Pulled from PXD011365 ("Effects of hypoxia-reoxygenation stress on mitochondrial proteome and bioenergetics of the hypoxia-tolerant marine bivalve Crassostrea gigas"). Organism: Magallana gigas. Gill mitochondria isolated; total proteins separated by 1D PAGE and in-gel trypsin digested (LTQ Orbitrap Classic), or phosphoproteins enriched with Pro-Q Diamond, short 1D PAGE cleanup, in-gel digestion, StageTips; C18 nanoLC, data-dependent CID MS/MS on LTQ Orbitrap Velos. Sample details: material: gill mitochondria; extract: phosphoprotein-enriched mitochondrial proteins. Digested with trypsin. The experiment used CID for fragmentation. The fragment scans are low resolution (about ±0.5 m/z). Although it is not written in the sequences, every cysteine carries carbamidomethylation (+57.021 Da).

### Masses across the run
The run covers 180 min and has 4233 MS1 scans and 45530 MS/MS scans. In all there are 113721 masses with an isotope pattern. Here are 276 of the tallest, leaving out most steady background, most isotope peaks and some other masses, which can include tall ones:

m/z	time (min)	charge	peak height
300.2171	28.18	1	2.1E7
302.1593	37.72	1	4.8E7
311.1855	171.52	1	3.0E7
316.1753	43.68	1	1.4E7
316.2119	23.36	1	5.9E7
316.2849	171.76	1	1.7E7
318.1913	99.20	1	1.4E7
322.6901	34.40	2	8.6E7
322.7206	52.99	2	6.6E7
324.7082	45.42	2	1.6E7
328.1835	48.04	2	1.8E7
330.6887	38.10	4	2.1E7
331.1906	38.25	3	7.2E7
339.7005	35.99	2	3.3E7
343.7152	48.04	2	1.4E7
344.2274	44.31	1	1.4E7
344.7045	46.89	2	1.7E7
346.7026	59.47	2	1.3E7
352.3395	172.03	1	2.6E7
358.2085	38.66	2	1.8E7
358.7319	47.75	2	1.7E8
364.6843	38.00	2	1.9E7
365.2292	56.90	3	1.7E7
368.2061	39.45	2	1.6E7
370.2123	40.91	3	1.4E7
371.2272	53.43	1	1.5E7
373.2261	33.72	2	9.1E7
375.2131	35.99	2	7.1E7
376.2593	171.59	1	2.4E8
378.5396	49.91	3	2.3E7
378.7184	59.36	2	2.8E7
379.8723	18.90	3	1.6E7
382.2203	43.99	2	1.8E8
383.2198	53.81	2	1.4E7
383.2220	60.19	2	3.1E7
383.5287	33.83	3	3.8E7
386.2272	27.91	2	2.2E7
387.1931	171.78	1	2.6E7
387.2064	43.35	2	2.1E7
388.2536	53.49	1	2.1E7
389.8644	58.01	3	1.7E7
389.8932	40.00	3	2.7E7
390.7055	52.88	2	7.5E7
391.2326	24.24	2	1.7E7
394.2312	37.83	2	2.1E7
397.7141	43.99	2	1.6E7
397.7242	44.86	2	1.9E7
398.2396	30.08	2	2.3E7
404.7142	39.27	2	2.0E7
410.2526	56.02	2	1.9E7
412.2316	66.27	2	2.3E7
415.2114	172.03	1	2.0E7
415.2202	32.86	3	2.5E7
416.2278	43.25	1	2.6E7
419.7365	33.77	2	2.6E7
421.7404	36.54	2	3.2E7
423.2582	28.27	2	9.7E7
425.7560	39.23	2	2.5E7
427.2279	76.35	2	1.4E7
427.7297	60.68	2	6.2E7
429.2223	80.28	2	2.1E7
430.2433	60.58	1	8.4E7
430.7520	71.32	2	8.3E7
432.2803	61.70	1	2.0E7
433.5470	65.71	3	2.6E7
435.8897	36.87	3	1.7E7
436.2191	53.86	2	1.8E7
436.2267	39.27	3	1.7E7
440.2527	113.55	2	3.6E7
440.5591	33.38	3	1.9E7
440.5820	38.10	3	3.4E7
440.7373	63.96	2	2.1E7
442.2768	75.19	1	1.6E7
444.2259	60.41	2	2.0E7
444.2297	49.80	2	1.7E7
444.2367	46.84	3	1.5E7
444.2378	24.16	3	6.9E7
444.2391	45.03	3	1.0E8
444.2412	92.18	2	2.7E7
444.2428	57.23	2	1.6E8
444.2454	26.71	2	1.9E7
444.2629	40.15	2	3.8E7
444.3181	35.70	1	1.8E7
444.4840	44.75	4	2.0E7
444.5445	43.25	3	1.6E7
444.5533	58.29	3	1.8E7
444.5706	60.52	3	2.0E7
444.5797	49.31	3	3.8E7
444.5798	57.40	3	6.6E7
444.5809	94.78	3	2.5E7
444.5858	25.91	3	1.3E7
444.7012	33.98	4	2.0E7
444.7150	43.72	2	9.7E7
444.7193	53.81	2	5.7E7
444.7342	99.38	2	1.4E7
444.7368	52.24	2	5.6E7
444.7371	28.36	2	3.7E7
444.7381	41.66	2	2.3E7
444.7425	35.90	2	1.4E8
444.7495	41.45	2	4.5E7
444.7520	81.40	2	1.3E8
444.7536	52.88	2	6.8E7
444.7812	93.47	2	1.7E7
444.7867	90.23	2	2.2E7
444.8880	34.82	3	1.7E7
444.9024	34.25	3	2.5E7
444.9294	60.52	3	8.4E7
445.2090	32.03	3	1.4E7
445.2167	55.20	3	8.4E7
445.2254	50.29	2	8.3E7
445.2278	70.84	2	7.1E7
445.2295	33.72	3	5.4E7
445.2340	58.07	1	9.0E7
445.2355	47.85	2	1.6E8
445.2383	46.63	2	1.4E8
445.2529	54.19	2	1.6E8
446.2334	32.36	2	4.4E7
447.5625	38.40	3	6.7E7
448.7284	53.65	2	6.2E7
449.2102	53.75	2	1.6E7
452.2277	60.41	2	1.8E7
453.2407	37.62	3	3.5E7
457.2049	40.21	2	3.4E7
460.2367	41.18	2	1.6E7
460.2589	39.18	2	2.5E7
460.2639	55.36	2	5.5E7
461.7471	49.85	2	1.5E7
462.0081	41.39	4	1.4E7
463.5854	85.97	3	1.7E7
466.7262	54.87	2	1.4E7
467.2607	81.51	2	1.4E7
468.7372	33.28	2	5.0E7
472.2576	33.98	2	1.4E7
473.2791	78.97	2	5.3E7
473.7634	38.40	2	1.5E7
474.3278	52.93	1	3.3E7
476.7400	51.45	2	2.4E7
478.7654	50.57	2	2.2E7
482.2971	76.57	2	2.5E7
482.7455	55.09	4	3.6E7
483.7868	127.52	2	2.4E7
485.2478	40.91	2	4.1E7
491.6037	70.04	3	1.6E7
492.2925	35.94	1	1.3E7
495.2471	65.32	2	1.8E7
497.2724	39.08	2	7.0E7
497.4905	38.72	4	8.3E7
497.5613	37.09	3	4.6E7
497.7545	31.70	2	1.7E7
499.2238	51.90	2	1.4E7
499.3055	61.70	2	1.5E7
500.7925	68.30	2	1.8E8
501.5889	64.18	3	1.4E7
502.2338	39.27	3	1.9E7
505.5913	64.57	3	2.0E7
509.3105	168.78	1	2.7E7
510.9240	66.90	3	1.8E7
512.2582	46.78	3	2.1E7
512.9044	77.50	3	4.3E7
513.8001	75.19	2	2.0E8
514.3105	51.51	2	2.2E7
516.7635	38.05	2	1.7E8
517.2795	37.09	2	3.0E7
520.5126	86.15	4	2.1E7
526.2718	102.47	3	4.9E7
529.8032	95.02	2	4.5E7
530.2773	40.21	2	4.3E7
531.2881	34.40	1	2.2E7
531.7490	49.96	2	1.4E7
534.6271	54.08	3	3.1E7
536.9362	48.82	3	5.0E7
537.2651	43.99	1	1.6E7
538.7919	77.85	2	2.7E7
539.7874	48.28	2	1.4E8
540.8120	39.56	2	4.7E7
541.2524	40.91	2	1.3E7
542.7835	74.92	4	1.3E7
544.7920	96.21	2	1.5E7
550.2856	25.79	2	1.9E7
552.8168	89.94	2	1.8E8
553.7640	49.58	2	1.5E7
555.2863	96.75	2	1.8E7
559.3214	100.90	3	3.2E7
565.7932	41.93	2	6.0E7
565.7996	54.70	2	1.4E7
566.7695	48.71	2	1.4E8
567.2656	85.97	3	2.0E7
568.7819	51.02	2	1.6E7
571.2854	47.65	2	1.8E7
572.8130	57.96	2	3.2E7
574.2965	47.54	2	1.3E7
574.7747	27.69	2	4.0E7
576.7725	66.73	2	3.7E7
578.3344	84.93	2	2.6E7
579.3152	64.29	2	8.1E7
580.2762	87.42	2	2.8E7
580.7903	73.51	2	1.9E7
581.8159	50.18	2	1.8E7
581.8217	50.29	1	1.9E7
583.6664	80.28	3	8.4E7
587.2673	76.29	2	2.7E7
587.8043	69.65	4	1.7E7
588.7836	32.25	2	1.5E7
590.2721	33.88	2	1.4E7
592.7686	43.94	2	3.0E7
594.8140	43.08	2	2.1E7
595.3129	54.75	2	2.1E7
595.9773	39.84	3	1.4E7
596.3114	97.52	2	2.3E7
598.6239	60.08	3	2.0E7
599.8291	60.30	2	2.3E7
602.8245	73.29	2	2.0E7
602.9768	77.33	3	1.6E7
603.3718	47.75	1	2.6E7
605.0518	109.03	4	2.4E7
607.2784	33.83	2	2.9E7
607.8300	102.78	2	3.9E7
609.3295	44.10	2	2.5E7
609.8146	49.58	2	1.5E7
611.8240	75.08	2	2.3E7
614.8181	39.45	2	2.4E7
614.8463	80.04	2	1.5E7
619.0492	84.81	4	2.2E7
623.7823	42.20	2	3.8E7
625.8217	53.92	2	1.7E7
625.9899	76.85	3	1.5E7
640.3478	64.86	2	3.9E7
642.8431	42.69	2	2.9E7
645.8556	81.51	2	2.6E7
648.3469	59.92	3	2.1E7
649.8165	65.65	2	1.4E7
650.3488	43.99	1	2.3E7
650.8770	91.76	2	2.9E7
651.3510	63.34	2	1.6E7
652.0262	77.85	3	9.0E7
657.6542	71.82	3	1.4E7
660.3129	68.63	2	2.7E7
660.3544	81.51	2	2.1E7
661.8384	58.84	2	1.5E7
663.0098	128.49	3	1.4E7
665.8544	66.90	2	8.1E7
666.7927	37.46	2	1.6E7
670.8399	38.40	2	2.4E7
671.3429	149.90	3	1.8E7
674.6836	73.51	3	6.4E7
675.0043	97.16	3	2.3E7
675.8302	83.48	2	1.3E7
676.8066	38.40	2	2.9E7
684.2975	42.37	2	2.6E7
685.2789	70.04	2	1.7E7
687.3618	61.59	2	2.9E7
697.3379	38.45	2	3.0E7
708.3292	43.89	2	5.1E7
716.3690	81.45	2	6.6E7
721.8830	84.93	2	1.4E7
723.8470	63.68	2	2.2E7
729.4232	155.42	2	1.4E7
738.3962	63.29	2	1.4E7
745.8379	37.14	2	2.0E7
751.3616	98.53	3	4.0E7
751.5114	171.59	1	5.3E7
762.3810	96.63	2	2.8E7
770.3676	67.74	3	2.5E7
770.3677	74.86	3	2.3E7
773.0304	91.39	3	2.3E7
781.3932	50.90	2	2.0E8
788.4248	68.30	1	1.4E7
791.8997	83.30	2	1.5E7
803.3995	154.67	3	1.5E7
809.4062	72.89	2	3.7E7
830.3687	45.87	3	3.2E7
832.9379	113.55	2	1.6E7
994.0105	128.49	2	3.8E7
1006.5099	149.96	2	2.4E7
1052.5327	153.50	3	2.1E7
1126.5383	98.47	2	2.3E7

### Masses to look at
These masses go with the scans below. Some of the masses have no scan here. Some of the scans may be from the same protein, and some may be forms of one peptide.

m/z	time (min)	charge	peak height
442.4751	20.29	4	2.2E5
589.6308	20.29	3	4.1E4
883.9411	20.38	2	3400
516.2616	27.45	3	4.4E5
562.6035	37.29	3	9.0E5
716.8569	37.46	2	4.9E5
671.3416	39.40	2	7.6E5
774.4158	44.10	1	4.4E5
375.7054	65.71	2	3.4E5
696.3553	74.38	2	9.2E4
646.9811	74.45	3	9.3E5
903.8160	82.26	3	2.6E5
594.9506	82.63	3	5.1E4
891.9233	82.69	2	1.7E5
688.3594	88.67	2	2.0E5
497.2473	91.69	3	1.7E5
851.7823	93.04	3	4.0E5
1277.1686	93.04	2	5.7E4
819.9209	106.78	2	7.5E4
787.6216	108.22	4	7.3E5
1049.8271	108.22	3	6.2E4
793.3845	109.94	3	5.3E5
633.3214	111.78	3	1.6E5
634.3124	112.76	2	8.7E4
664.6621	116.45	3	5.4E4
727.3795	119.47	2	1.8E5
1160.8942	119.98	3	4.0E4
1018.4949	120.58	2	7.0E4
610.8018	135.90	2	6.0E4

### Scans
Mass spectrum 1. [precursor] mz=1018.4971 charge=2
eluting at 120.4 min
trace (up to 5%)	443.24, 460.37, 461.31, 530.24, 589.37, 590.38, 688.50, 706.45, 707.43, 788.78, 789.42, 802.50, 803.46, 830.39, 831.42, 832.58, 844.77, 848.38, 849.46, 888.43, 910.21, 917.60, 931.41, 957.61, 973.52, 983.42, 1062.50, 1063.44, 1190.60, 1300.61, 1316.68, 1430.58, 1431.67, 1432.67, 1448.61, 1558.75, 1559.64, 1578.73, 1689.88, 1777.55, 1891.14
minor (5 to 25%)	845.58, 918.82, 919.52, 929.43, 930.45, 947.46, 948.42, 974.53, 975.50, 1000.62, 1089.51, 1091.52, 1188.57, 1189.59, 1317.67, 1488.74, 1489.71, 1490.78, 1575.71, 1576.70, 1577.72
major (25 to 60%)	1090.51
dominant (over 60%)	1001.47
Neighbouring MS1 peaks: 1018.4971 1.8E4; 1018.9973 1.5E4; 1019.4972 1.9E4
Assignments:
- y4, 460.37
- y5 +E, 589.37
- y6 +V, 688.50
- y7 +N, 802.50
- y8 +D, 917.60
- y9 +G, 974.53
- y10 +D, 1089.51
- y11 +V, 1188.57
- y12 +Q, 1316.68
- y13 +D, 1431.67
- y14 +G, 1488.74
- y15 +S, 1575.71
- y17(2+) +FL, 918.82
- b8, 848.38
- b9 +V, 947.46
- b10 +D, 1062.50
- b15, 1576.70
- b4-H2O, 443.24
- b5-H2O, 530.24
- b8-H2O, 830.39
- b8-NH3, 831.42
- b9-H2O, 929.43
- b9-NH3, 930.45
- b14-NH3, 1430.58
- a9, 919.52
- b8-NH3 isotope, 832.58
- b9-NH3 isotope, 931.41
- b15 isotope, 1577.72
Proposed sequence: EAFLSGDQVDGDNVESLIK
Chance of being right: 0.99
Other candidates: none found
Source protein: Spectrin alpha chain (CGI_10025721, K1R401, Magallana gigas)

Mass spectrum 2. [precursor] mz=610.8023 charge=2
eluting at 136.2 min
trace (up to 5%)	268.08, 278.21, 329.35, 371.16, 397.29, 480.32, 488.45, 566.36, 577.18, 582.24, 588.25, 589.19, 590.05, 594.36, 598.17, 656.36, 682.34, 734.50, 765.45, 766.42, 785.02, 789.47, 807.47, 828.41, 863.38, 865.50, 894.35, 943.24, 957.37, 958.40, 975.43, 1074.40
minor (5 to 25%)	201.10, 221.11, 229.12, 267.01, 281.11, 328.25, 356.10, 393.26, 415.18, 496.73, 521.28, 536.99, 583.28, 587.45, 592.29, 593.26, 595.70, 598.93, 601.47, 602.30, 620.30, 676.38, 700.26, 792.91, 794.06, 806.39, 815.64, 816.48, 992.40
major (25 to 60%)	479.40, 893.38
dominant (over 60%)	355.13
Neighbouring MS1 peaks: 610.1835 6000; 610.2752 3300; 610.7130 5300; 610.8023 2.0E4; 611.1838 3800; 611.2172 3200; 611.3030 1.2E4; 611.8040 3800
Assignments:
- y2 +MK, 278.21
- y3 +D, 393.26
- y4 +Q, 521.28
- y5 +V, 620.30
- y6 +W, 806.39
- y7 +S, 893.38
- y8 +V, 992.40
- y8(2+), 496.73
- b2 +DL, 229.12
- b3 +V, 328.25
- b4 +S, 415.18
- b6 +WV, 700.26
- b7 +Q, 828.41
- b9 +DM, 1074.40
- y8-NH3, 975.43
- b4-H2O, 397.29
- b5-H2O, 583.28
- b6-H2O, 682.34
- a2, 201.10
- y6 isotope, 807.47
- y7 isotope, 894.35
Proposed sequence: DLVSWVQDMK
Chance of being right: 0.99
Other candidates: none found
Source protein: Spectrin alpha chain (CGI_10025721, K1R401, Magallana gigas)

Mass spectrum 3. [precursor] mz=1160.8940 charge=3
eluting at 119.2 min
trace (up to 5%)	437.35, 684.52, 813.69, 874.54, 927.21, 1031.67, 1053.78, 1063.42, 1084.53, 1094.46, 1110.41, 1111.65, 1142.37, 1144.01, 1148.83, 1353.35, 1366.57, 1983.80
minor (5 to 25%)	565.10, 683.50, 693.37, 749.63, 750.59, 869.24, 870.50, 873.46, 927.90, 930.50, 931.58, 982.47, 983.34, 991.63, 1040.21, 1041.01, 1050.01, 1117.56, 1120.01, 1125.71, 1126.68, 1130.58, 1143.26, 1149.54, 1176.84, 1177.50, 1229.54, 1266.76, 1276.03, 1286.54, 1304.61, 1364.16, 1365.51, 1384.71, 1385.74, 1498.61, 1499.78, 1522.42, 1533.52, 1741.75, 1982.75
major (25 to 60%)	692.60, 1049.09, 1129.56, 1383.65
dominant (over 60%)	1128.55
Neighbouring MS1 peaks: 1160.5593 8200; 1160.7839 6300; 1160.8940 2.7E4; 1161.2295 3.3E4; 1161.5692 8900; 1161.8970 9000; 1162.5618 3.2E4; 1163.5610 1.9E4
Assignments:
- y7, 873.46
- y8 +G, 930.50
- y10 +PT, 1128.55
- y11 +T, 1229.54
- y12 +G, 1286.54
- y13 +P, 1383.65
- y13(2+), 692.60
- y14 +D, 1498.61
- y14(2+), 749.63
- y16(2+) +LQ, 870.50
- y20(2+), 1126.68
- b12, 1365.51
- b12(2+), 683.50
- b17(2+), 991.63
- b18(2+) +D, 1049.09
- b21(2+) +PGT, 1176.84
- b23(2+) +PT, 1276.03
- b28(2+), 1522.42
- b17-H2O(2+), 982.47
- b18-H2O(2+), 1040.21
- y7 isotope, 874.54
- y8 isotope, 931.58
- y10 isotope, 1129.56
- b12 isotope, 1366.57
- y13 isotope, 1384.71
- y14 isotope, 1499.78
Proposed sequence: LATEQSEEQVLHMEDLQDPGTPTGPPLEYVR picked at isotope +1
Chance of being right: 0.85
Other candidates: none found
Source protein: Bcl-2 Bcl-2 homology region 1-3 domain-containing protein (A0A8W8NCT7, Magallana gigas)

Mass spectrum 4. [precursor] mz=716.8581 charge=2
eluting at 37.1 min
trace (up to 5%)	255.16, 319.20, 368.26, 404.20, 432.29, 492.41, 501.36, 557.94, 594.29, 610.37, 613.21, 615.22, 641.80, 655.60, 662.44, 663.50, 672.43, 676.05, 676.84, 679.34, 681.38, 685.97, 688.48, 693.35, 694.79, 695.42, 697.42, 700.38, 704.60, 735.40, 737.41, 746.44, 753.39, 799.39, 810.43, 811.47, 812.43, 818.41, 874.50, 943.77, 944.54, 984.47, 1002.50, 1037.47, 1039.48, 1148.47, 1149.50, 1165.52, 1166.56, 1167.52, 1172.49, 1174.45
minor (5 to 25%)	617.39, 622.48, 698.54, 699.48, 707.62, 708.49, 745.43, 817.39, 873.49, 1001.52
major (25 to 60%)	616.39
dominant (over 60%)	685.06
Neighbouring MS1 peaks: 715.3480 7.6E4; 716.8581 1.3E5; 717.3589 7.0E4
Assignments:
- y6, 616.39
- y7 +E, 745.43
- y8 +K, 873.49
- y10(2+) +IQ, 557.94
- y11(2+) +E, 622.48
- b2 +(+42.01)-M(+15.99)E, 319.20
- b6, 817.39
- b6-H2O, 799.39
- b8 or y9, 1001.52
- prec-H2O(2+), 707.62
- y6 isotope, 617.39
- y7 isotope, 746.44
- b6 isotope, 818.41
- y8 isotope, 874.50
Proposed sequence: (+42.01)-M(+15.99)EIQKEPSGVTR
Chance of being right: 0.99
Other candidates: none found
Source protein: Bcl-2 Bcl-2 homology region 1-3 domain-containing protein (A0A8W8NCT7, Magallana gigas)

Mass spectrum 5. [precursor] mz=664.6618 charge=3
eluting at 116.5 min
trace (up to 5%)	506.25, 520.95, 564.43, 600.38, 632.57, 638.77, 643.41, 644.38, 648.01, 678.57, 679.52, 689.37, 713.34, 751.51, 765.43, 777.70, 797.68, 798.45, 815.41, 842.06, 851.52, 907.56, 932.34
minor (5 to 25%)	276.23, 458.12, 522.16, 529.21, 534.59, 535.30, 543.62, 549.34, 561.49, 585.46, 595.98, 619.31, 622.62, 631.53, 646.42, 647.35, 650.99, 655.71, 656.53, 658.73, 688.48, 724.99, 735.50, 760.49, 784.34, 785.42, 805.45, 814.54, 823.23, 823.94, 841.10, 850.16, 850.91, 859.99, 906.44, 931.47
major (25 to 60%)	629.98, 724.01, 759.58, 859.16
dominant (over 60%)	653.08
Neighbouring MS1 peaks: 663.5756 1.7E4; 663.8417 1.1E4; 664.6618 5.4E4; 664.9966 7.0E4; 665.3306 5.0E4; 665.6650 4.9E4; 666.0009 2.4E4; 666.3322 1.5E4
Assignments:
- y4, 506.25
- y5 +L, 619.31
- y6 +W, 805.45
- y7 +T, 906.44
- y9(2+) +FH, 595.98
- y10(2+) +A, 631.53
- y11(2+) +N, 688.48
- y12(2+) +A, 724.01
- y13(2+) +A, 759.58
- b5-NH3, 529.21
- b7-H2O, 713.34
- y2 or b2, 276.23
- b15-H2O(2+) or y15-H2O(2+), 850.16
- y15(2+) or b15(2+), 859.16
- y7 isotope, 907.56
Proposed sequence: QFAQAANAFHTWLTETR
Chance of being right: 0.99
Other candidates: none found
Source protein: Spectrin alpha chain (CGI_10025721, K1R401, Magallana gigas)

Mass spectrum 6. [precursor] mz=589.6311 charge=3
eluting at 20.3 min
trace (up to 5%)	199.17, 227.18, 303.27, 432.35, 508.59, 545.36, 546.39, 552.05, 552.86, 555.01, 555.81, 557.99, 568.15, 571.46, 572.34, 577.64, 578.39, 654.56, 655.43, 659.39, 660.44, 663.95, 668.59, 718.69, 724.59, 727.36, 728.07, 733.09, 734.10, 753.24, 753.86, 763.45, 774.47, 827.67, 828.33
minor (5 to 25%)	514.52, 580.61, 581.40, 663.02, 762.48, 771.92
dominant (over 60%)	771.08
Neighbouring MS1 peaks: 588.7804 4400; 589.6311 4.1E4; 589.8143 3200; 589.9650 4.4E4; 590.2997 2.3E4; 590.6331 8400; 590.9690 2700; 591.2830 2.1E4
Assignments:
- y2 +QR, 303.27
- y5 +NIE, 659.39
- y9(2+), 577.64
- y11(2+) +GN, 663.02
- y13(2+) +SE, 771.08
- y13(3+), 514.52
- y14(2+) +I, 827.67
- b2 +LI, 227.18
- b10(2+), 555.01
- b13(2+) +NIE, 733.09
- a2, 199.17
- y5 isotope, 660.44
Proposed sequence: LISEGNHNKDNIEQR
Chance of being right: 0.99
Other candidates: none found
Source protein: Spectrin alpha chain (CGI_10025721, K1R401, Magallana gigas)

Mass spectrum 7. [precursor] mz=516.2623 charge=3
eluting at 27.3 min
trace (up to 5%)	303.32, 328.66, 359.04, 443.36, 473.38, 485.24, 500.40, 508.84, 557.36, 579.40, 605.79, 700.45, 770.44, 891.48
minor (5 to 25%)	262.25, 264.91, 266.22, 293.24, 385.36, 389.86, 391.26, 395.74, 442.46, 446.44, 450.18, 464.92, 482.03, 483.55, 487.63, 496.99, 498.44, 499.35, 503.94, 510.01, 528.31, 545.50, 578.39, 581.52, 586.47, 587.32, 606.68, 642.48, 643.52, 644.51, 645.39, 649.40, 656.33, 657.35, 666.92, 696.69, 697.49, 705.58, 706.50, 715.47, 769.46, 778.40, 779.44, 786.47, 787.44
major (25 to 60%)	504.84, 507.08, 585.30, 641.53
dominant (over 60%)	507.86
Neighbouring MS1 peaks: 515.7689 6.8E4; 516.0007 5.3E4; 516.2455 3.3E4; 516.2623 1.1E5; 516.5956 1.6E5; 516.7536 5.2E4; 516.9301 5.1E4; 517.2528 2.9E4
Assignments:
- y2 +SR, 262.25
- y3 +E, 391.26
- y4 +H, 528.31
- y5 +G, 585.30
- y6 +A, 656.33
- y7 +I, 769.46
- y7(2+), 385.36
- y9(2+) +AE, 485.24
- y11(2+) +LQ, 605.79
- y12(2+) +A, 641.53
- y13(2+) +Q, 705.58
- b2 +HQ, 266.22
- b4 +AL, 450.18
- b5 +Q, 578.39
- b6 +A, 649.40
- b7 +E, 778.40
- b7(2+), 389.86
- b8 +I, 891.48
- b8(2+), 446.44
- b12(2+), 643.52
- b5 isotope, 579.40
- y6 isotope, 657.35
- y7 isotope, 770.44
- b7 isotope, 779.44
Proposed sequence: HQALQAEIAGHESR
Chance of being right: 0.99
Other candidates: none found
Source protein: Spectrin alpha chain (CGI_10025721, K1R401, Magallana gigas)

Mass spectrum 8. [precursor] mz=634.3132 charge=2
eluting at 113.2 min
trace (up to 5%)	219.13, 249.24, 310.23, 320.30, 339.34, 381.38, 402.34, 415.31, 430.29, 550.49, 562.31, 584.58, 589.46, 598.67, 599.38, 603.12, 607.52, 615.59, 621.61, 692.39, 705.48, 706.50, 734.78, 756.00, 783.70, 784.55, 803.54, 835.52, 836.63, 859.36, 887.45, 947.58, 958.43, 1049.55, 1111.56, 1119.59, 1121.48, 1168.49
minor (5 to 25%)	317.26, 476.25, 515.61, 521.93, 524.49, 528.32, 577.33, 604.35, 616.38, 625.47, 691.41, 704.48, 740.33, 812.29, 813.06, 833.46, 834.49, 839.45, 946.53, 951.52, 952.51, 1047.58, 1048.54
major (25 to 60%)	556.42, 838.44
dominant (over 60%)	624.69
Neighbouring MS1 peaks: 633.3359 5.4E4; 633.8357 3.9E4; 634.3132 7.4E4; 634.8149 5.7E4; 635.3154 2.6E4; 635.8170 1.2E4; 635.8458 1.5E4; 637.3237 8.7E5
Assignments:
- y2 +YK, 310.23
- y3 +A, 381.38
- y4 +F, 528.32
- y5 +Y, 691.41
- y6 +F, 838.44
- y7 +L, 951.52
- y7(2+), 476.25
- y8 +C, 1111.56
- y8(2+), 556.42
- y9 +G, 1168.49
- b3 +VGC, 317.26
- b4 +L, 430.29
- b5 +F, 577.33
- b6 +Y, 740.33
- b7 +F, 887.45
- b8 +A, 958.43
- b9 +Y, 1121.48
- a4, 402.34
- y5 isotope, 692.39
- y6 isotope, 839.45
- y7 isotope, 952.51
Proposed sequence: VGCLFYFAYK
Chance of being right: 0.99
Other candidates: none found
Source protein: Bcl-2 Bcl-2 homology region 1-3 domain-containing protein (A0A8W8NCT7, Magallana gigas)

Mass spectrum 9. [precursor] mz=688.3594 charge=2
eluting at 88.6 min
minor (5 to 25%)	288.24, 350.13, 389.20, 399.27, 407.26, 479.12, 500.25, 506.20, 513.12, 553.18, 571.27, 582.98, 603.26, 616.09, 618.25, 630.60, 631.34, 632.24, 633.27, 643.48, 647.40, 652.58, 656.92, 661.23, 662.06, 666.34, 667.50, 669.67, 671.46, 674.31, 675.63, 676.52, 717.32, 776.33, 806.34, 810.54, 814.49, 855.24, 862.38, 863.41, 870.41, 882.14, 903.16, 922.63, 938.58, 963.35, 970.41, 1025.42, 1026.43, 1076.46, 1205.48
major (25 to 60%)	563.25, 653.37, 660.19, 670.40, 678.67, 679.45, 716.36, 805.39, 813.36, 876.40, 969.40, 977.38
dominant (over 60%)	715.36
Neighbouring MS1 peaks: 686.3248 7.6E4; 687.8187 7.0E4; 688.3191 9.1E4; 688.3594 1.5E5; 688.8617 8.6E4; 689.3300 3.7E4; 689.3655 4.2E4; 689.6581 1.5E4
Assignments:
- y3 +EMK, 407.26
- y4 +V, 506.20
- y5 +G, 563.25
- y7 +LE, 805.39
- y8 +A, 876.40
- y9 +T, 977.38
- y10 +V, 1076.46
- y11 +E, 1205.48
- y11(2+), 603.26
- b4, 399.27
- b5 +T, 500.25
- b6 +A, 571.27
- b8 +LE, 813.36
- b9 +G, 870.41
- b10 +V, 969.40
- y6-H2O, 674.31
- b6-H2O, 553.18
- b7-H2O, 666.34
- prec-H2O(2+), 679.45
- b7-H2O isotope, 667.50
- y7 isotope, 806.34
- b8 isotope, 814.49
- b10 isotope, 970.41
Proposed sequence: AVEVTALEGVEMK
Chance of being right: 0.99
Other candidates: none found
Source protein: ATP synthase-coupling factor 6, mitochondrial (A0A8W8L2N3, Magallana gigas)

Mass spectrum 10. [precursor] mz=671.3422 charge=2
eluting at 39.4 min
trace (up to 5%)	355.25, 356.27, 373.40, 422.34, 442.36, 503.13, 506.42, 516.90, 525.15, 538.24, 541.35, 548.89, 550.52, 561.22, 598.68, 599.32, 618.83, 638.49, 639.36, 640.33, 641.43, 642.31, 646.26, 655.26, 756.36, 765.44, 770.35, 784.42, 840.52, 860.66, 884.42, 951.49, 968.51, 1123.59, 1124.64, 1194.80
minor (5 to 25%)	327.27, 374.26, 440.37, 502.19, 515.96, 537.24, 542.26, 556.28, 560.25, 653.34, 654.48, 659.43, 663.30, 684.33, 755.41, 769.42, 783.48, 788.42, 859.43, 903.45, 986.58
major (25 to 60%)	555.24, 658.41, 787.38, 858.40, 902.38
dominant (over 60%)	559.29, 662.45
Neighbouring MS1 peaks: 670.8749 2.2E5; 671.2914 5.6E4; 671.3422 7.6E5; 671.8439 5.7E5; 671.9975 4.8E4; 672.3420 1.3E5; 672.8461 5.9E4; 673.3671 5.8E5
Assignments:
- y3 +QAR, 374.26
- y4 +Q, 502.19
- y5 +G, 559.29
- y6 +V, 658.41
- y7 +E, 787.38
- y8 +D, 902.38
- y9(2+) +K, 515.96
- b4, 440.37
- b5 +D, 555.24
- b6 +E, 684.33
- b7 +V, 783.48
- b8 +G, 840.52
- b9 +Q, 968.51
- y5-H2O, 541.35
- y5-NH3, 542.26
- y6-NH3, 641.43
- y7-H2O, 769.42
- y8-H2O, 884.42
- b4-H2O, 422.34
- b5-H2O, 537.24
- b7-H2O, 765.44
- b9-NH3, 951.49
- a7, 755.41
- prec-H2O(2+), 662.45
- y4 isotope, 503.13
- b5 isotope, 556.28
- y5 isotope, 560.25
- y6 isotope, 659.43
- b7 isotope, 784.42
- y7 isotope, 788.42
- y8 isotope, 903.45
Proposed sequence: (-17.03)-QLSKDEVGQQAR
Chance of being right: 0.99
Other candidates: none found
Source protein: Bcl-2 Bcl-2 homology region 1-3 domain-containing protein (A0A8W8NCT7, Magallana gigas)

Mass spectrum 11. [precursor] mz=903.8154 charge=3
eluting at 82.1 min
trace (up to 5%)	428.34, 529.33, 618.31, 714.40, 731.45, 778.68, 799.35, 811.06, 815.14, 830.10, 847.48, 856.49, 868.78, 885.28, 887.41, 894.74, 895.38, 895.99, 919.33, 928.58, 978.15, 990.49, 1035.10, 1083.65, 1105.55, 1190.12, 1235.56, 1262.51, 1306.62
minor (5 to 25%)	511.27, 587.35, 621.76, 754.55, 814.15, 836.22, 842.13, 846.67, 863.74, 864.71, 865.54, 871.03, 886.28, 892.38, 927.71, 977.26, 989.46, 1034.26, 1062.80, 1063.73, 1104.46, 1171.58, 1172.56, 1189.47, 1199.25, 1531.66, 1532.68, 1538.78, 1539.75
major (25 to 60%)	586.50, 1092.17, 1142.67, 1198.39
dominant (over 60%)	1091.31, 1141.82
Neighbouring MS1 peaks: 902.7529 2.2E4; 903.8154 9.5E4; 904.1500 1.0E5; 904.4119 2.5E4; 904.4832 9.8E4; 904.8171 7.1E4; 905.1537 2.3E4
Assignments:
- y7, 864.71
- y10 +PPL, 1171.58
- y14(2+), 714.40
- y15(2+) +Q, 778.68
- y16(2+) +A, 814.15
- y17(2+) +V, 863.74
- y18(2+) +Q, 927.71
- y19(2+) +V, 977.26
- y20(2+) +N, 1034.26
- y21(2+) +G, 1062.80
- y22(2+) +G, 1091.31
- y23(2+) +T, 1141.82
- y24(2+) +L, 1198.39
- y25(2+) +Q, 1262.51
- y25(3+), 842.13
- b4, 428.34
- b5 +T, 529.33
- b9, 856.49
- b11 +QV, 1083.65
- b17, 1538.78
- y7-H2O, 846.67
- b5-H2O, 511.27
- b6 or y10(2+), 586.50
- y25-H2O(3+) or y25-NH3(3+), 836.22
- y7 isotope, 865.54
- y10 isotope, 1172.56
- b17 isotope, 1539.75
Proposed sequence: VSQLTGGNVQVAQGGAAPPLTMDTIKR
Chance of being right: 0.99
Other candidates: none found
Source protein: Protein ERGIC-53 (CGI_10020769, K1Q3U3, Magallana gigas)

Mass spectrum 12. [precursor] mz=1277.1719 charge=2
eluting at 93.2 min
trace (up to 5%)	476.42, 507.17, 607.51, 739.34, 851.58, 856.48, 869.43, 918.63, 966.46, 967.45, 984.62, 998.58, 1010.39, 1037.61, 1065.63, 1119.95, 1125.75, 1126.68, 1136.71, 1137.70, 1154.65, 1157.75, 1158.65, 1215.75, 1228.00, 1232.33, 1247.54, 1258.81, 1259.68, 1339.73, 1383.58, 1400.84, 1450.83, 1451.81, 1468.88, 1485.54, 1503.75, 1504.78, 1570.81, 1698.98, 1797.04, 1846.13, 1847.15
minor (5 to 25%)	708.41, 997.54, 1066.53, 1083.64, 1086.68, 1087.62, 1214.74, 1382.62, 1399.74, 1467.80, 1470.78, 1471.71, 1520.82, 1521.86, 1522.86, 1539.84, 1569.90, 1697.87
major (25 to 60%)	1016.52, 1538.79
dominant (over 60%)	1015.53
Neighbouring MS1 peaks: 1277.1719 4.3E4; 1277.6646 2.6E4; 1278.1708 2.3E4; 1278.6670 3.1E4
Compared with scan 11, this peptide measures about 156.10 Da lighter. Recurring here: scan 11's b9, b11 and b17. Moved by the same mass: that scan's y7 to 708.41 (y6 here), y10 to 1015.53 (y9 here).
Assignments:
- y5, 607.51
- y6 +T, 708.41
- y8 +PL, 918.63
- y9 +P, 1015.53
- y10 +A, 1086.68
- y11 +A, 1157.75
- y12 +G, 1214.74
- y14 +QG, 1399.74
- y15 +A, 1470.78
- y16 +V, 1569.90
- y17 +Q, 1697.87
- b9, 856.48
- b11 +QV, 1083.64
- b12 +A, 1154.65
- b14 +QG, 1339.73
- b16 +GA, 1467.80
- b17 +A, 1538.79
- b20 +PPL, 1846.13
- y9-H2O, 997.54
- b10-NH3, 967.45
- b11-H2O, 1065.63
- b11-NH3, 1066.53
- b12-NH3, 1137.70
- b16-NH3, 1450.83
- b17-H2O, 1520.82
- b17-NH3, 1521.86
- y9 isotope, 1016.52
- y10 isotope, 1087.62
- y11 isotope, 1158.65
- y12 isotope, 1215.75
- y14 isotope, 1400.84
- b16-NH3 isotope, 1451.81
- b16 isotope, 1468.88
- y15 isotope, 1471.71
- b17-NH3 isotope, 1522.86
- b17 isotope, 1539.84
- y16 isotope, 1570.81
- y17 isotope, 1698.98
- b20 isotope, 1847.15
Proposed sequence: VSQLTGGNVQVAQGGAAPPLTMDTIK
Chance of being right: 0.99
Other candidates: none found
Source protein: Protein ERGIC-53 (CGI_10020769, K1Q3U3, Magallana gigas)

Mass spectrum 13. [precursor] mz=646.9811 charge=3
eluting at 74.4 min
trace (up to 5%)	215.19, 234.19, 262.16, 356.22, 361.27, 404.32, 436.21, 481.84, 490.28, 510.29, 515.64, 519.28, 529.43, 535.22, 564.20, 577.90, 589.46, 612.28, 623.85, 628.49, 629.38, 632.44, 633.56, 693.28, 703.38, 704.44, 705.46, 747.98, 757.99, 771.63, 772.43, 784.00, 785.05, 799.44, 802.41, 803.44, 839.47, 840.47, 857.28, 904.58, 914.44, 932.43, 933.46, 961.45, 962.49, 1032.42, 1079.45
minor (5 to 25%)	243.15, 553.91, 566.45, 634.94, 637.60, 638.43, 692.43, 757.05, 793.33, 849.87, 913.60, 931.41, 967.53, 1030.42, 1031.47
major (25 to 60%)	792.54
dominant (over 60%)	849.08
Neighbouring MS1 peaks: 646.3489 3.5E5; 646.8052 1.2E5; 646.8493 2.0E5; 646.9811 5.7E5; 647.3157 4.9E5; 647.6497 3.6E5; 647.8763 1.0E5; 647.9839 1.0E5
Assignments:
- y9(2+), 577.90
- y10(2+) +N, 634.94
- y11(2+) +D, 692.43
- y12(2+) +E, 757.05
- y13(2+) +A, 792.54
- y14(2+) +L, 849.08
- y15(2+) +E, 913.60
- b2 +IE, 243.15
- b3 +L, 356.22
- b9(2+), 510.29
- a2, 215.19
Proposed sequence: IELAEDNPHNLEFNQR
Chance of being right: 0.99
Other candidates: none found
Source protein: ATP synthase-coupling factor 6, mitochondrial (A0A8W8L2N3, Magallana gigas)

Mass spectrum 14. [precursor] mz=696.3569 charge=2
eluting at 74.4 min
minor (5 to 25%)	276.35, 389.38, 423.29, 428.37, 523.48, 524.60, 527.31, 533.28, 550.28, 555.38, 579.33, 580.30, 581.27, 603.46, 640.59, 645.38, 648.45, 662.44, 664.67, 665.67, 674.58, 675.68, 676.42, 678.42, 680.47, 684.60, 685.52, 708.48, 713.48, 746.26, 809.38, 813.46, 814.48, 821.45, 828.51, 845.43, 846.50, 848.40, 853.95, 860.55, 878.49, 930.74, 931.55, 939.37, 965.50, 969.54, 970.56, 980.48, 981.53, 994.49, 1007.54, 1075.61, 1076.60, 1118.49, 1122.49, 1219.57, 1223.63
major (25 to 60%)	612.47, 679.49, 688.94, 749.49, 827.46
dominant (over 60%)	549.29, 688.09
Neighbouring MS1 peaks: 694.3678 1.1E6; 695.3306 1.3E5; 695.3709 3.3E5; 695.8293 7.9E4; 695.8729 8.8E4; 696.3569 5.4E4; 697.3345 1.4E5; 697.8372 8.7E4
Against scan 9, this peptide measures about 15.99 Da heavier. Shared peaks include scan 9's b8 and b10. Shifted by that mass: that scan's y3 to 423.29, y5 to 579.33, y7 to 821.45.
Assignments:
- y3 +EM(+15.99)K, 423.29
- y5 +GV, 579.33
- y6 +E, 708.48
- y7 +L, 821.45
- b7, 684.60
- b8 +E, 813.46
- b10 +GV, 969.54
- y10-NH3, 1075.61
- b7 isotope, 685.52
- y10-NH3 isotope, 1076.60
Proposed sequence: AVEVTALEGVEM(+15.99)K
Chance of being right: 0.90
Other candidates: none found
Source protein: ATP synthase-coupling factor 6, mitochondrial (A0A8W8L2N3, Magallana gigas)

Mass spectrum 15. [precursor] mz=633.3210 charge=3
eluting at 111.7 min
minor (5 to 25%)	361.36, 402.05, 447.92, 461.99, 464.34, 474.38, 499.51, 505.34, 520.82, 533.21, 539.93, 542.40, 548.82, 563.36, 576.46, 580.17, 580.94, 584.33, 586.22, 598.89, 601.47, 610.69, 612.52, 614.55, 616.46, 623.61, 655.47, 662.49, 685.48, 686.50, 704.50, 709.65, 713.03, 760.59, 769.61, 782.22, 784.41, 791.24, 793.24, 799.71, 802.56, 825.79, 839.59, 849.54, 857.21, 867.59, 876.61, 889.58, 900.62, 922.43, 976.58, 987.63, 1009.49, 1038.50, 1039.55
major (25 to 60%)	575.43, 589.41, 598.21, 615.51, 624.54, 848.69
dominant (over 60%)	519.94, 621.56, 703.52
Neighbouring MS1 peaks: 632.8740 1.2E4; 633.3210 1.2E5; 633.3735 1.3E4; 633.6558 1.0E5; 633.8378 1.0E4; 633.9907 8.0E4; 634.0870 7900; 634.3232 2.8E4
Assignments:
- y3 +LTK, 361.36
- y4 +L, 474.38
- y5 +T, 575.43
- y6 +Q, 703.52
- y7 +V, 802.56
- y8 +S, 889.58
- y9 +S, 976.58
- y13(2+), 709.65
- y15(2+) +DY, 848.69
- b8, 922.43
- b8(2+), 461.99
- b9 +S, 1009.49
- b9(2+), 505.34
- b10(2+) +S, 548.82
- b11(2+) +V, 598.21
- b12(2+) +Q, 662.49
- b13(2+) +T, 713.03
- b14(2+) +L, 769.61
- b16(2+) +LT, 876.61
- y6-H2O, 685.48
- b10-H2O(2+), 539.93
- b11-H2O(2+), 589.41
- b14-H2O(2+), 760.59
- b16-H2O(2+), 867.59
- y14(2+) or b7-H2O, 791.24
- y5 isotope, 576.46
- y6 isotope, 704.50
Proposed sequence: SDDYGRDLSSVQTLLTK
Chance of being right: 0.99
Other candidates: none found
Source protein: Spectrin alpha chain (CGI_10025721, K1R401, Magallana gigas)

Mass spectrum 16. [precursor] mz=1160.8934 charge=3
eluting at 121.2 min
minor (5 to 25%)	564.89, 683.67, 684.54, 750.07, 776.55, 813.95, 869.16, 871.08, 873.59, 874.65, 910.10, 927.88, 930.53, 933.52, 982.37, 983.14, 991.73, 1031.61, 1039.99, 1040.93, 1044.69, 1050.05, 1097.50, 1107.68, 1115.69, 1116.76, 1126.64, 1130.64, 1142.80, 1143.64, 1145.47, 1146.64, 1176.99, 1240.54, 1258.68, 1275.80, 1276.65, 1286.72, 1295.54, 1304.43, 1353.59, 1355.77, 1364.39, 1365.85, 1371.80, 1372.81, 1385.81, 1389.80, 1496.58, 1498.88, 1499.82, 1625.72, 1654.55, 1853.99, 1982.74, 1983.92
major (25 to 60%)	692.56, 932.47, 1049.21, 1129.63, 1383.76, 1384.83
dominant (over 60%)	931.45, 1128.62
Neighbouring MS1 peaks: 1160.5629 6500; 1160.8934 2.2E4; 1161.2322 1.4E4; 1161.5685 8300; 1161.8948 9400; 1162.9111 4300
Assignments:
- y6, 776.55
- y7 +P, 873.59
- y8 +G, 930.53
- y9 +T, 1031.61
- y10 +P, 1128.62
- y10(2+), 564.89
- y12 +GT, 1286.72
- y13 +P, 1383.76
- y13(2+), 692.56
- y14 +D, 1498.88
- y14(2+), 750.07
- b10, 1115.69
- b14, 1625.72
- b15(2+) +D, 871.08
- b16 +L, 1853.99
- b17(2+) +Q, 991.73
- b18(2+) +D, 1049.21
- b21(2+) +PGT, 1176.99
- b23(2+) +PT, 1275.80
- b24(2+) +G, 1304.43
- b18-H2O(2+), 1039.99
- y17(2+) or b16(2+), 927.88
- y7 isotope, 874.65
- y10 isotope, 1129.63
- y13 isotope, 1384.83
- y14 isotope, 1499.82
Proposed sequence: LATEQSEEQVLHMEDLQDPGTPTGPPLEYVR picked at isotope +1
Chance of being right: 0.90
Other candidates: none found
Source protein: Bcl-2 Bcl-2 homology region 1-3 domain-containing protein (A0A8W8NCT7, Magallana gigas)

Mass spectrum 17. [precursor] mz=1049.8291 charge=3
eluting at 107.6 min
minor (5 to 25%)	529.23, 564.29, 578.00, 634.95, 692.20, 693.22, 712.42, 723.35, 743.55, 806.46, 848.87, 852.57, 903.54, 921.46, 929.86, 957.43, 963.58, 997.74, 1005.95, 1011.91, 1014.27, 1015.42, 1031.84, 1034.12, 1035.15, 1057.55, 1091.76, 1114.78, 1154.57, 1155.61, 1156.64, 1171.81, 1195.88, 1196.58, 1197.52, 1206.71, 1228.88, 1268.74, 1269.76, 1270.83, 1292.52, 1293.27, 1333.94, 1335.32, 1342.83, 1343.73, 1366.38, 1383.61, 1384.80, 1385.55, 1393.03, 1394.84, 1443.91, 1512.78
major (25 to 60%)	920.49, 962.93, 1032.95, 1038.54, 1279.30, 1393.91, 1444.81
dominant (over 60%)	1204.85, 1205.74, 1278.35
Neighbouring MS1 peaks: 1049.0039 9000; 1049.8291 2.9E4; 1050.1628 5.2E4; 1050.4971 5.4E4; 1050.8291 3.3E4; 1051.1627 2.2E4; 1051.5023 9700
Against scan 13, this peptide measures about 1208.54 Da heavier. Shared peaks include scan 13's y9(2+), y10(2+) and y14(2+). Moved by the same mass, divided by the ion's charge: that scan's b9(2+) to 1114.78 (b19(2+) here).
Assignments:
- y4, 564.29
- y5 +E, 693.22
- y6 +L, 806.46
- y7 +N, 920.49
- y8 +H, 1057.55
- y8(2+), 529.23
- y9 +P, 1154.57
- y9(2+), 578.00
- y10 +N, 1268.74
- y10(2+), 634.95
- y11 +D, 1383.61
- y12 +E, 1512.78
- y14(2+) +LA, 848.87
- y18(2+), 1091.76
- y20(2+) +PE, 1204.85
- y21(2+) +F, 1278.35
- y21(3+), 852.57
- y22(2+) +E, 1342.83
- y23(2+) +T, 1393.03
- y24(2+) +T, 1443.91
- y24(3+), 962.93
- y25(3+) +F, 1011.91
- b17(2+), 997.74
- b19(2+) +PH, 1114.78
- b19(3+), 743.55
- b20(2+) +N, 1171.81
- b22(2+) +LE, 1292.52
- b23(2+) +F, 1366.38
- y7-NH3, 903.54
- b6-NH3, 723.35
- a6, 712.42
- y7 isotope, 921.46
- y9 isotope, 1155.61
- y11 isotope, 1384.80
Proposed sequence: NFTTEFPEDKIELAEDNPHNLEFNQR
Chance of being right: 0.99
Other candidates: none found
Source protein: ATP synthase-coupling factor 6, mitochondrial (A0A8W8L2N3, Magallana gigas)

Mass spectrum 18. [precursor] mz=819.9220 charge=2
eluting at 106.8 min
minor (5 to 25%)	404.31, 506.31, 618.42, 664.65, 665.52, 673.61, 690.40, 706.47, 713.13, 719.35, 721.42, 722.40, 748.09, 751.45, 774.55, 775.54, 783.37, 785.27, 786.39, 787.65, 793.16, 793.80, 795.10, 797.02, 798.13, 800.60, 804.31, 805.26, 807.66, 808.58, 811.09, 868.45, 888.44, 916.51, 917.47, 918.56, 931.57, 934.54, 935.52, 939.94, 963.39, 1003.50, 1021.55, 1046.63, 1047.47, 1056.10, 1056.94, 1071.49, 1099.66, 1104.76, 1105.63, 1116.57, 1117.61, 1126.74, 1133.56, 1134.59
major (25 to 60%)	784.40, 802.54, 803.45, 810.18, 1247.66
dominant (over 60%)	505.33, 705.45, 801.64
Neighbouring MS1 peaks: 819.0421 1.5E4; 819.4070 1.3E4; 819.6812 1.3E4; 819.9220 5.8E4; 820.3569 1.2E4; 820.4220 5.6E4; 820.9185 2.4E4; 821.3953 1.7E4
Assignments:
- y3 +TQR, 404.31
- y4 +T, 505.33
- y5 +L, 618.42
- y6 +S, 705.45
- y8 +IL, 931.57
- y9 +D, 1046.63
- y10 +S, 1133.56
- y11 +N, 1247.66
- b4, 506.31
- b8, 934.54
- b9 +S, 1021.55
- b10 +L, 1134.59
- b6-H2O, 690.40
- b8-H2O, 916.51
- b8-NH3, 917.47
- b9-H2O, 1003.50
- b10-H2O, 1116.57
- y6 isotope, 706.47
- b8-NH3 isotope, 918.56
- b8 isotope, 935.52
- y9 isotope, 1047.47
Proposed sequence: EYVNSDILSLTTQR
Chance of being right: 0.99
Other candidates: none found
Source protein: Deleted in malignant brain tumors 1 protein (A0A8W8MSM1, Magallana gigas)

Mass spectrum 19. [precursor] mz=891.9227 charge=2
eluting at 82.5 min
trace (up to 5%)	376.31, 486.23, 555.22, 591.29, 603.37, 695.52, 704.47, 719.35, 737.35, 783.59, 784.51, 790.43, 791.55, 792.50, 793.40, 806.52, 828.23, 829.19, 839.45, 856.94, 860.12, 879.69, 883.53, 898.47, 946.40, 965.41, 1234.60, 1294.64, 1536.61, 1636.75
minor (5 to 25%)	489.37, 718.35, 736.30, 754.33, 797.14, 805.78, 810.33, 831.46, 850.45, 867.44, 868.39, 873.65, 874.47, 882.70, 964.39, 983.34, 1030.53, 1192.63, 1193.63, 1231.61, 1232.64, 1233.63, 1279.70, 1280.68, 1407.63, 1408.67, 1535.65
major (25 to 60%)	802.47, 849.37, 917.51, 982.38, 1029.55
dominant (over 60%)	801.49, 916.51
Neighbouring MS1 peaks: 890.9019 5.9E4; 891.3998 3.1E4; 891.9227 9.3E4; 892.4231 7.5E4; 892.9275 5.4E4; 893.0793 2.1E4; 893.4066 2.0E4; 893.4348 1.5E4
Assignments:
- y3 +QTK, 376.31
- y4 +L, 489.37
- y5 +N, 603.37
- y6 +T, 704.47
- y7 +P, 801.49
- y8 +D, 916.51
- y9 +L, 1029.55
- y10 +Y, 1192.63
- y11 +S, 1279.70
- y12 +E, 1408.67
- b6, 591.29
- b7 +Y, 754.33
- b8 +L, 867.44
- b9 +D, 982.38
- b12 +PTN, 1294.64
- b13 +L, 1407.63
- b14 +Q, 1535.65
- b15 +T, 1636.75
- y7-NH3, 784.51
- y8-H2O, 898.47
- b5-H2O, 486.23
- b7-H2O, 736.30
- b8-H2O, 849.37
- b9-H2O, 964.39
- a8, 839.45
- y7 isotope, 802.47
- b8-H2O isotope, 850.45
- b8 isotope, 868.39
- y8 isotope, 917.51
- b9-H2O isotope, 965.41
- b9 isotope, 983.34
- y9 isotope, 1030.53
- y10 isotope, 1193.63
- y11 isotope, 1280.68
- b14 isotope, 1536.61
Proposed sequence: TASDESYLDPTNLQTK
Chance of being right: 0.99
Other candidates: none found
Source protein: Spectrin alpha chain (CGI_10025721, K1R401, Magallana gigas)

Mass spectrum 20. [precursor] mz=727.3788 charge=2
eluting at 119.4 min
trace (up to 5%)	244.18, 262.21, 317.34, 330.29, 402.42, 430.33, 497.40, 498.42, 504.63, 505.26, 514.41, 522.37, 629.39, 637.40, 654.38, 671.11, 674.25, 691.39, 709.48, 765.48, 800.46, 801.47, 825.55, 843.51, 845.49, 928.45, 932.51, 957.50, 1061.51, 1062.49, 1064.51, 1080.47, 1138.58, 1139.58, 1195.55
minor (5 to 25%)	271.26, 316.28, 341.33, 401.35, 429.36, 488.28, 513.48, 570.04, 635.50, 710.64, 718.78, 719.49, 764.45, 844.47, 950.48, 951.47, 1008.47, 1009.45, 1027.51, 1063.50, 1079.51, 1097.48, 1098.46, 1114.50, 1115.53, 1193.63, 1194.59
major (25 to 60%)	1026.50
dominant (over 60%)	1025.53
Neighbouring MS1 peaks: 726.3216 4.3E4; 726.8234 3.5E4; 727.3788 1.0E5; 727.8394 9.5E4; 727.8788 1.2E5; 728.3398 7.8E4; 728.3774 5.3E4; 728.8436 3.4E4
Assignments:
- y4, 522.37
- y7 +QYD, 928.45
- y8 +P, 1025.53
- y8(2+), 513.48
- y9(2+) +L, 570.04
- y10(2+) +M, 635.50
- y11(2+) +A, 671.11
- b3 +LAM, 316.28
- b4 +L, 429.36
- b6 +PQ, 654.38
- b8 +YD, 932.51
- b9 +F, 1079.51
- y2-NH3, 271.26
- y4-NH3, 505.26
- y8-NH3, 1008.47
- b9-H2O, 1061.51
- b9-NH3, 1062.49
- a4, 401.35
- a5, 498.42
- prec-H2O(2+), 718.78
- b4 isotope, 430.33
- y8-NH3 isotope, 1009.45
- y8 isotope, 1026.50
- b9 isotope, 1080.47
Proposed sequence: LAMLPQYDFSIR
Chance of being right: 0.99
Other candidates: none found
Source protein: Deleted in malignant brain tumors 1 protein (A0A8W8MSM1, Magallana gigas)

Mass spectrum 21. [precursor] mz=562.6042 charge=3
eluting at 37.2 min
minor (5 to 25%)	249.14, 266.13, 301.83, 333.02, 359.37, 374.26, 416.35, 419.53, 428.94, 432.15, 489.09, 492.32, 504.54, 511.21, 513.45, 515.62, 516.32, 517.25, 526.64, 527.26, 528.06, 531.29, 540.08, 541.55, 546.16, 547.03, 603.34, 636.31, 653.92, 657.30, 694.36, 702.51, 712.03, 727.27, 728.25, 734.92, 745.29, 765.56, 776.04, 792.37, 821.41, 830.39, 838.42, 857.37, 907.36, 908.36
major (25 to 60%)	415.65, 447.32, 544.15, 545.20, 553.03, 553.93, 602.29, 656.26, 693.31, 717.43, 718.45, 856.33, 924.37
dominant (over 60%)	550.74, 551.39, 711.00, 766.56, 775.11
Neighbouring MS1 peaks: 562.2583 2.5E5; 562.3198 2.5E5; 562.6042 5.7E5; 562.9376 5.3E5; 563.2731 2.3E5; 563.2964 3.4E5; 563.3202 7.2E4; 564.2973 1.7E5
Assignments:
- y4, 531.29
- y5 +A, 602.29
- y5(2+), 301.83
- y6 +D, 717.43
- y6(2+), 359.37
- y7 +L, 830.39
- y7(2+), 415.65
- y11(2+), 653.92
- y12(2+) +N, 711.00
- y13(2+) +Q, 775.11
- b2 +HQ, 266.13
- b4 +NF, 527.26
- b5 +E, 656.26
- b6 +A, 727.27
- b7 +E, 856.33
- b7(2+), 428.94
- y5 isotope, 603.34
- b5 isotope, 657.30
- y6 isotope, 718.45
- b6 isotope, 728.25
- b7 isotope, 857.37
Proposed sequence: HQNFEAELDANKNR
Chance of being right: 0.99
Other candidates: none found
Source protein: Spectrin alpha chain (CGI_10025721, K1R401, Magallana gigas)

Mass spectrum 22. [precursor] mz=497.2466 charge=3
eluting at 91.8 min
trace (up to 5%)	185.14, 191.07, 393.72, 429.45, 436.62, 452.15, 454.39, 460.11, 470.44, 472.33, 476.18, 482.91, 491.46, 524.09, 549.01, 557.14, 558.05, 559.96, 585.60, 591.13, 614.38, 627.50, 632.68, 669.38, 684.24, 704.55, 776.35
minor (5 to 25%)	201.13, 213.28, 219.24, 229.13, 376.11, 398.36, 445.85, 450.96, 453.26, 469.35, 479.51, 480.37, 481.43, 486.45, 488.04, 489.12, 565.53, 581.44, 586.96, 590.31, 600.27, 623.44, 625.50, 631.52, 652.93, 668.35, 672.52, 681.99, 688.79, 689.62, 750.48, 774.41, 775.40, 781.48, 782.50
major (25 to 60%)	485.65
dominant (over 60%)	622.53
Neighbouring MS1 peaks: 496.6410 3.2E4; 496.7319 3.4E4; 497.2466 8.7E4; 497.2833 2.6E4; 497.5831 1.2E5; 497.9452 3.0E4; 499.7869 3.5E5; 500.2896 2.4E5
Assignments:
- y3 +TQK, 376.11
- y4 +L, 489.12
- y5 +T, 590.31
- y10(2+), 631.52
- b2 +DI, 229.13
- b5 +NEQ, 600.27
- b11(2+), 672.52
- y10-H2O(2+), 622.53
- a2, 201.13
- y5 isotope, 591.13
Proposed sequence: DINEQWNTLTQK
Chance of being right: 0.99
Other candidates: none found
Source protein: Spectrin alpha chain (CGI_10025721, K1R401, Magallana gigas)

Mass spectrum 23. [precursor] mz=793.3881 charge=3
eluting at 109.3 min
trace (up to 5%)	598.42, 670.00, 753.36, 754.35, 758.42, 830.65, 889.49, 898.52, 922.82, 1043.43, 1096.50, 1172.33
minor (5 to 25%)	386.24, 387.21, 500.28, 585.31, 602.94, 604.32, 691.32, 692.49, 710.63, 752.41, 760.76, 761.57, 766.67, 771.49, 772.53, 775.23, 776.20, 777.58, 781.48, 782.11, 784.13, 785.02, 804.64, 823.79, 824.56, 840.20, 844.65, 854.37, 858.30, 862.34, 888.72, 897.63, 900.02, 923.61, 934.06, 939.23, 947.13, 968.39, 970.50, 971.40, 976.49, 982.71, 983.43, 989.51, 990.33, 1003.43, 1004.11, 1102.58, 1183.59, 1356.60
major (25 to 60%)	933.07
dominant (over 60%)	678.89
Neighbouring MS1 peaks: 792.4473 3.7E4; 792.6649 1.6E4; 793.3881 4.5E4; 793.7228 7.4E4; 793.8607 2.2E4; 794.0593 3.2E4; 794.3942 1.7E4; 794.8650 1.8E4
Assignments:
- y5, 604.32
- y6 +S, 691.32
- y7 +Y, 854.37
- y8 +N, 968.39
- y9 +Q, 1096.50
- y13(2+), 760.76
- y16(2+) +DAS, 897.63
- y17(2+) +V, 947.13
- y18(2+) +L, 1003.43
- b6, 585.31
- b8 +DA, 771.49
- b9 +S, 858.30
- b12 +PEV, 1183.59
- b16(2+), 844.65
- b21(2+), 1102.58
- y6 isotope, 692.49
- b8 isotope, 772.53
Proposed sequence: SGEVLVDASPEVVQNYSDSLNR
Chance of being right: 0.99
Other candidates: none found
Source protein: ATP synthase-coupling factor 6, mitochondrial (A0A8W8L2N3, Magallana gigas)

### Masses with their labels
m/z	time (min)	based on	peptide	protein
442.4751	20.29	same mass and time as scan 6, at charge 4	LISEGNHNKDNIEQR	Spectrin alpha chain (K1R401)
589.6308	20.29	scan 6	LISEGNHNKDNIEQR	Spectrin alpha chain (K1R401)
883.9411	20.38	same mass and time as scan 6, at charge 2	LISEGNHNKDNIEQR	Spectrin alpha chain (K1R401)
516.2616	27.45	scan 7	HQALQAEIAGHESR	Spectrin alpha chain (K1R401)
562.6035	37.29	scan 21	HQNFEAELDANKNR	Spectrin alpha chain (K1R401)
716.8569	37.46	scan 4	(+42.01)-M(+15.99)EIQKEPSGVTR	Bcl-2 Bcl-2 homology region 1-3 domain-containing protein (A0A8W8NCT7)
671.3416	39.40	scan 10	(-17.03)-QLSKDEVGQQAR	Bcl-2 Bcl-2 homology region 1-3 domain-containing protein (A0A8W8NCT7)
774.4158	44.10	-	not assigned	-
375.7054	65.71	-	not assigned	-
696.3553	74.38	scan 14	AVEVTALEGVEM(+15.99)K	ATP synthase-coupling factor 6, mitochondrial (A0A8W8L2N3)
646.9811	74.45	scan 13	IELAEDNPHNLEFNQR	ATP synthase-coupling factor 6, mitochondrial (A0A8W8L2N3)
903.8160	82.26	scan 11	VSQLTGGNVQVAQGGAAPPLTMDTIKR	Protein ERGIC-53 (K1Q3U3)
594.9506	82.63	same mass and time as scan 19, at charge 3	TASDESYLDPTNLQTK	Spectrin alpha chain (K1R401)
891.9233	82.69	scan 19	TASDESYLDPTNLQTK	Spectrin alpha chain (K1R401)
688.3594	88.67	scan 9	AVEVTALEGVEMK	ATP synthase-coupling factor 6, mitochondrial (A0A8W8L2N3)
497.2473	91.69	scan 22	DINEQWNTLTQK	Spectrin alpha chain (K1R401)
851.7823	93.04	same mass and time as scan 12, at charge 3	VSQLTGGNVQVAQGGAAPPLTMDTIK	Protein ERGIC-53 (K1Q3U3)
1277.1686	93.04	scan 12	VSQLTGGNVQVAQGGAAPPLTMDTIK	Protein ERGIC-53 (K1Q3U3)
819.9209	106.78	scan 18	EYVNSDILSLTTQR	Deleted in malignant brain tumors 1 protein (A0A8W8MSM1)
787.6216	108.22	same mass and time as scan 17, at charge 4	NFTTEFPEDKIELAEDNPHNLEFNQR	ATP synthase-coupling factor 6, mitochondrial (A0A8W8L2N3)
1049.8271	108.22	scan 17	NFTTEFPEDKIELAEDNPHNLEFNQR	ATP synthase-coupling factor 6, mitochondrial (A0A8W8L2N3)
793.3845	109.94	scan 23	SGEVLVDASPEVVQNYSDSLNR	ATP synthase-coupling factor 6, mitochondrial (A0A8W8L2N3)
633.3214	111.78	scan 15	SDDYGRDLSSVQTLLTK	Spectrin alpha chain (K1R401)
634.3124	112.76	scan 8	VGCLFYFAYK	Bcl-2 Bcl-2 homology region 1-3 domain-containing protein (A0A8W8NCT7)
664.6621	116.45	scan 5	QFAQAANAFHTWLTETR	Spectrin alpha chain (K1R401)
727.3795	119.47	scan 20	LAMLPQYDFSIR	Deleted in malignant brain tumors 1 protein (A0A8W8MSM1)
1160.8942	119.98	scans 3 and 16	LATEQSEEQVLHMEDLQDPGTPTGPPLEYVR picked at isotope +1	Bcl-2 Bcl-2 homology region 1-3 domain-containing protein (A0A8W8NCT7)
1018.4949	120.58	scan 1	EAFLSGDQVDGDNVESLIK	Spectrin alpha chain (K1R401)
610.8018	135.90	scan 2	DLVSWVQDMK	Spectrin alpha chain (K1R401)

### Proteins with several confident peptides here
- Scans 1, 2, 5, 6, 7, 15, 19, 21 and 22: 9 peptides of Spectrin alpha chain (CGI_10025721, K1R401, Magallana gigas). These scans cover residues 385-394, 608-623, 627-640, 839-852, 1273-1284, 1476-1494, 1945-1959, 2010-2026 and 2218-2234 of its 2475 residues.
- Scans 3, 4, 8, 10 and 16: 4 peptides of Bcl-2 Bcl-2 homology region 1-3 domain-containing protein (A0A8W8NCT7, Magallana gigas). These scans cover residues 7-30, 41-71 and 124-133 of its 205 residues.
- Scans 9, 13, 14, 17 and 23: 4 peptides of ATP synthase-coupling factor 6, mitochondrial (A0A8W8L2N3, Magallana gigas). These scans cover residues 70-91 and 115-153 of its 173 residues.
- Scans 11 and 12: 2 peptides of Protein ERGIC-53 (CGI_10020769, K1Q3U3, Magallana gigas). These scans cover residues 354-380 of its 507 residues.
- Scans 18 and 20: 2 peptides of Deleted in malignant brain tumors 1 protein (A0A8W8MSM1, Magallana gigas). These scans cover residues 268-279 and 636-649 of its 4358 residues.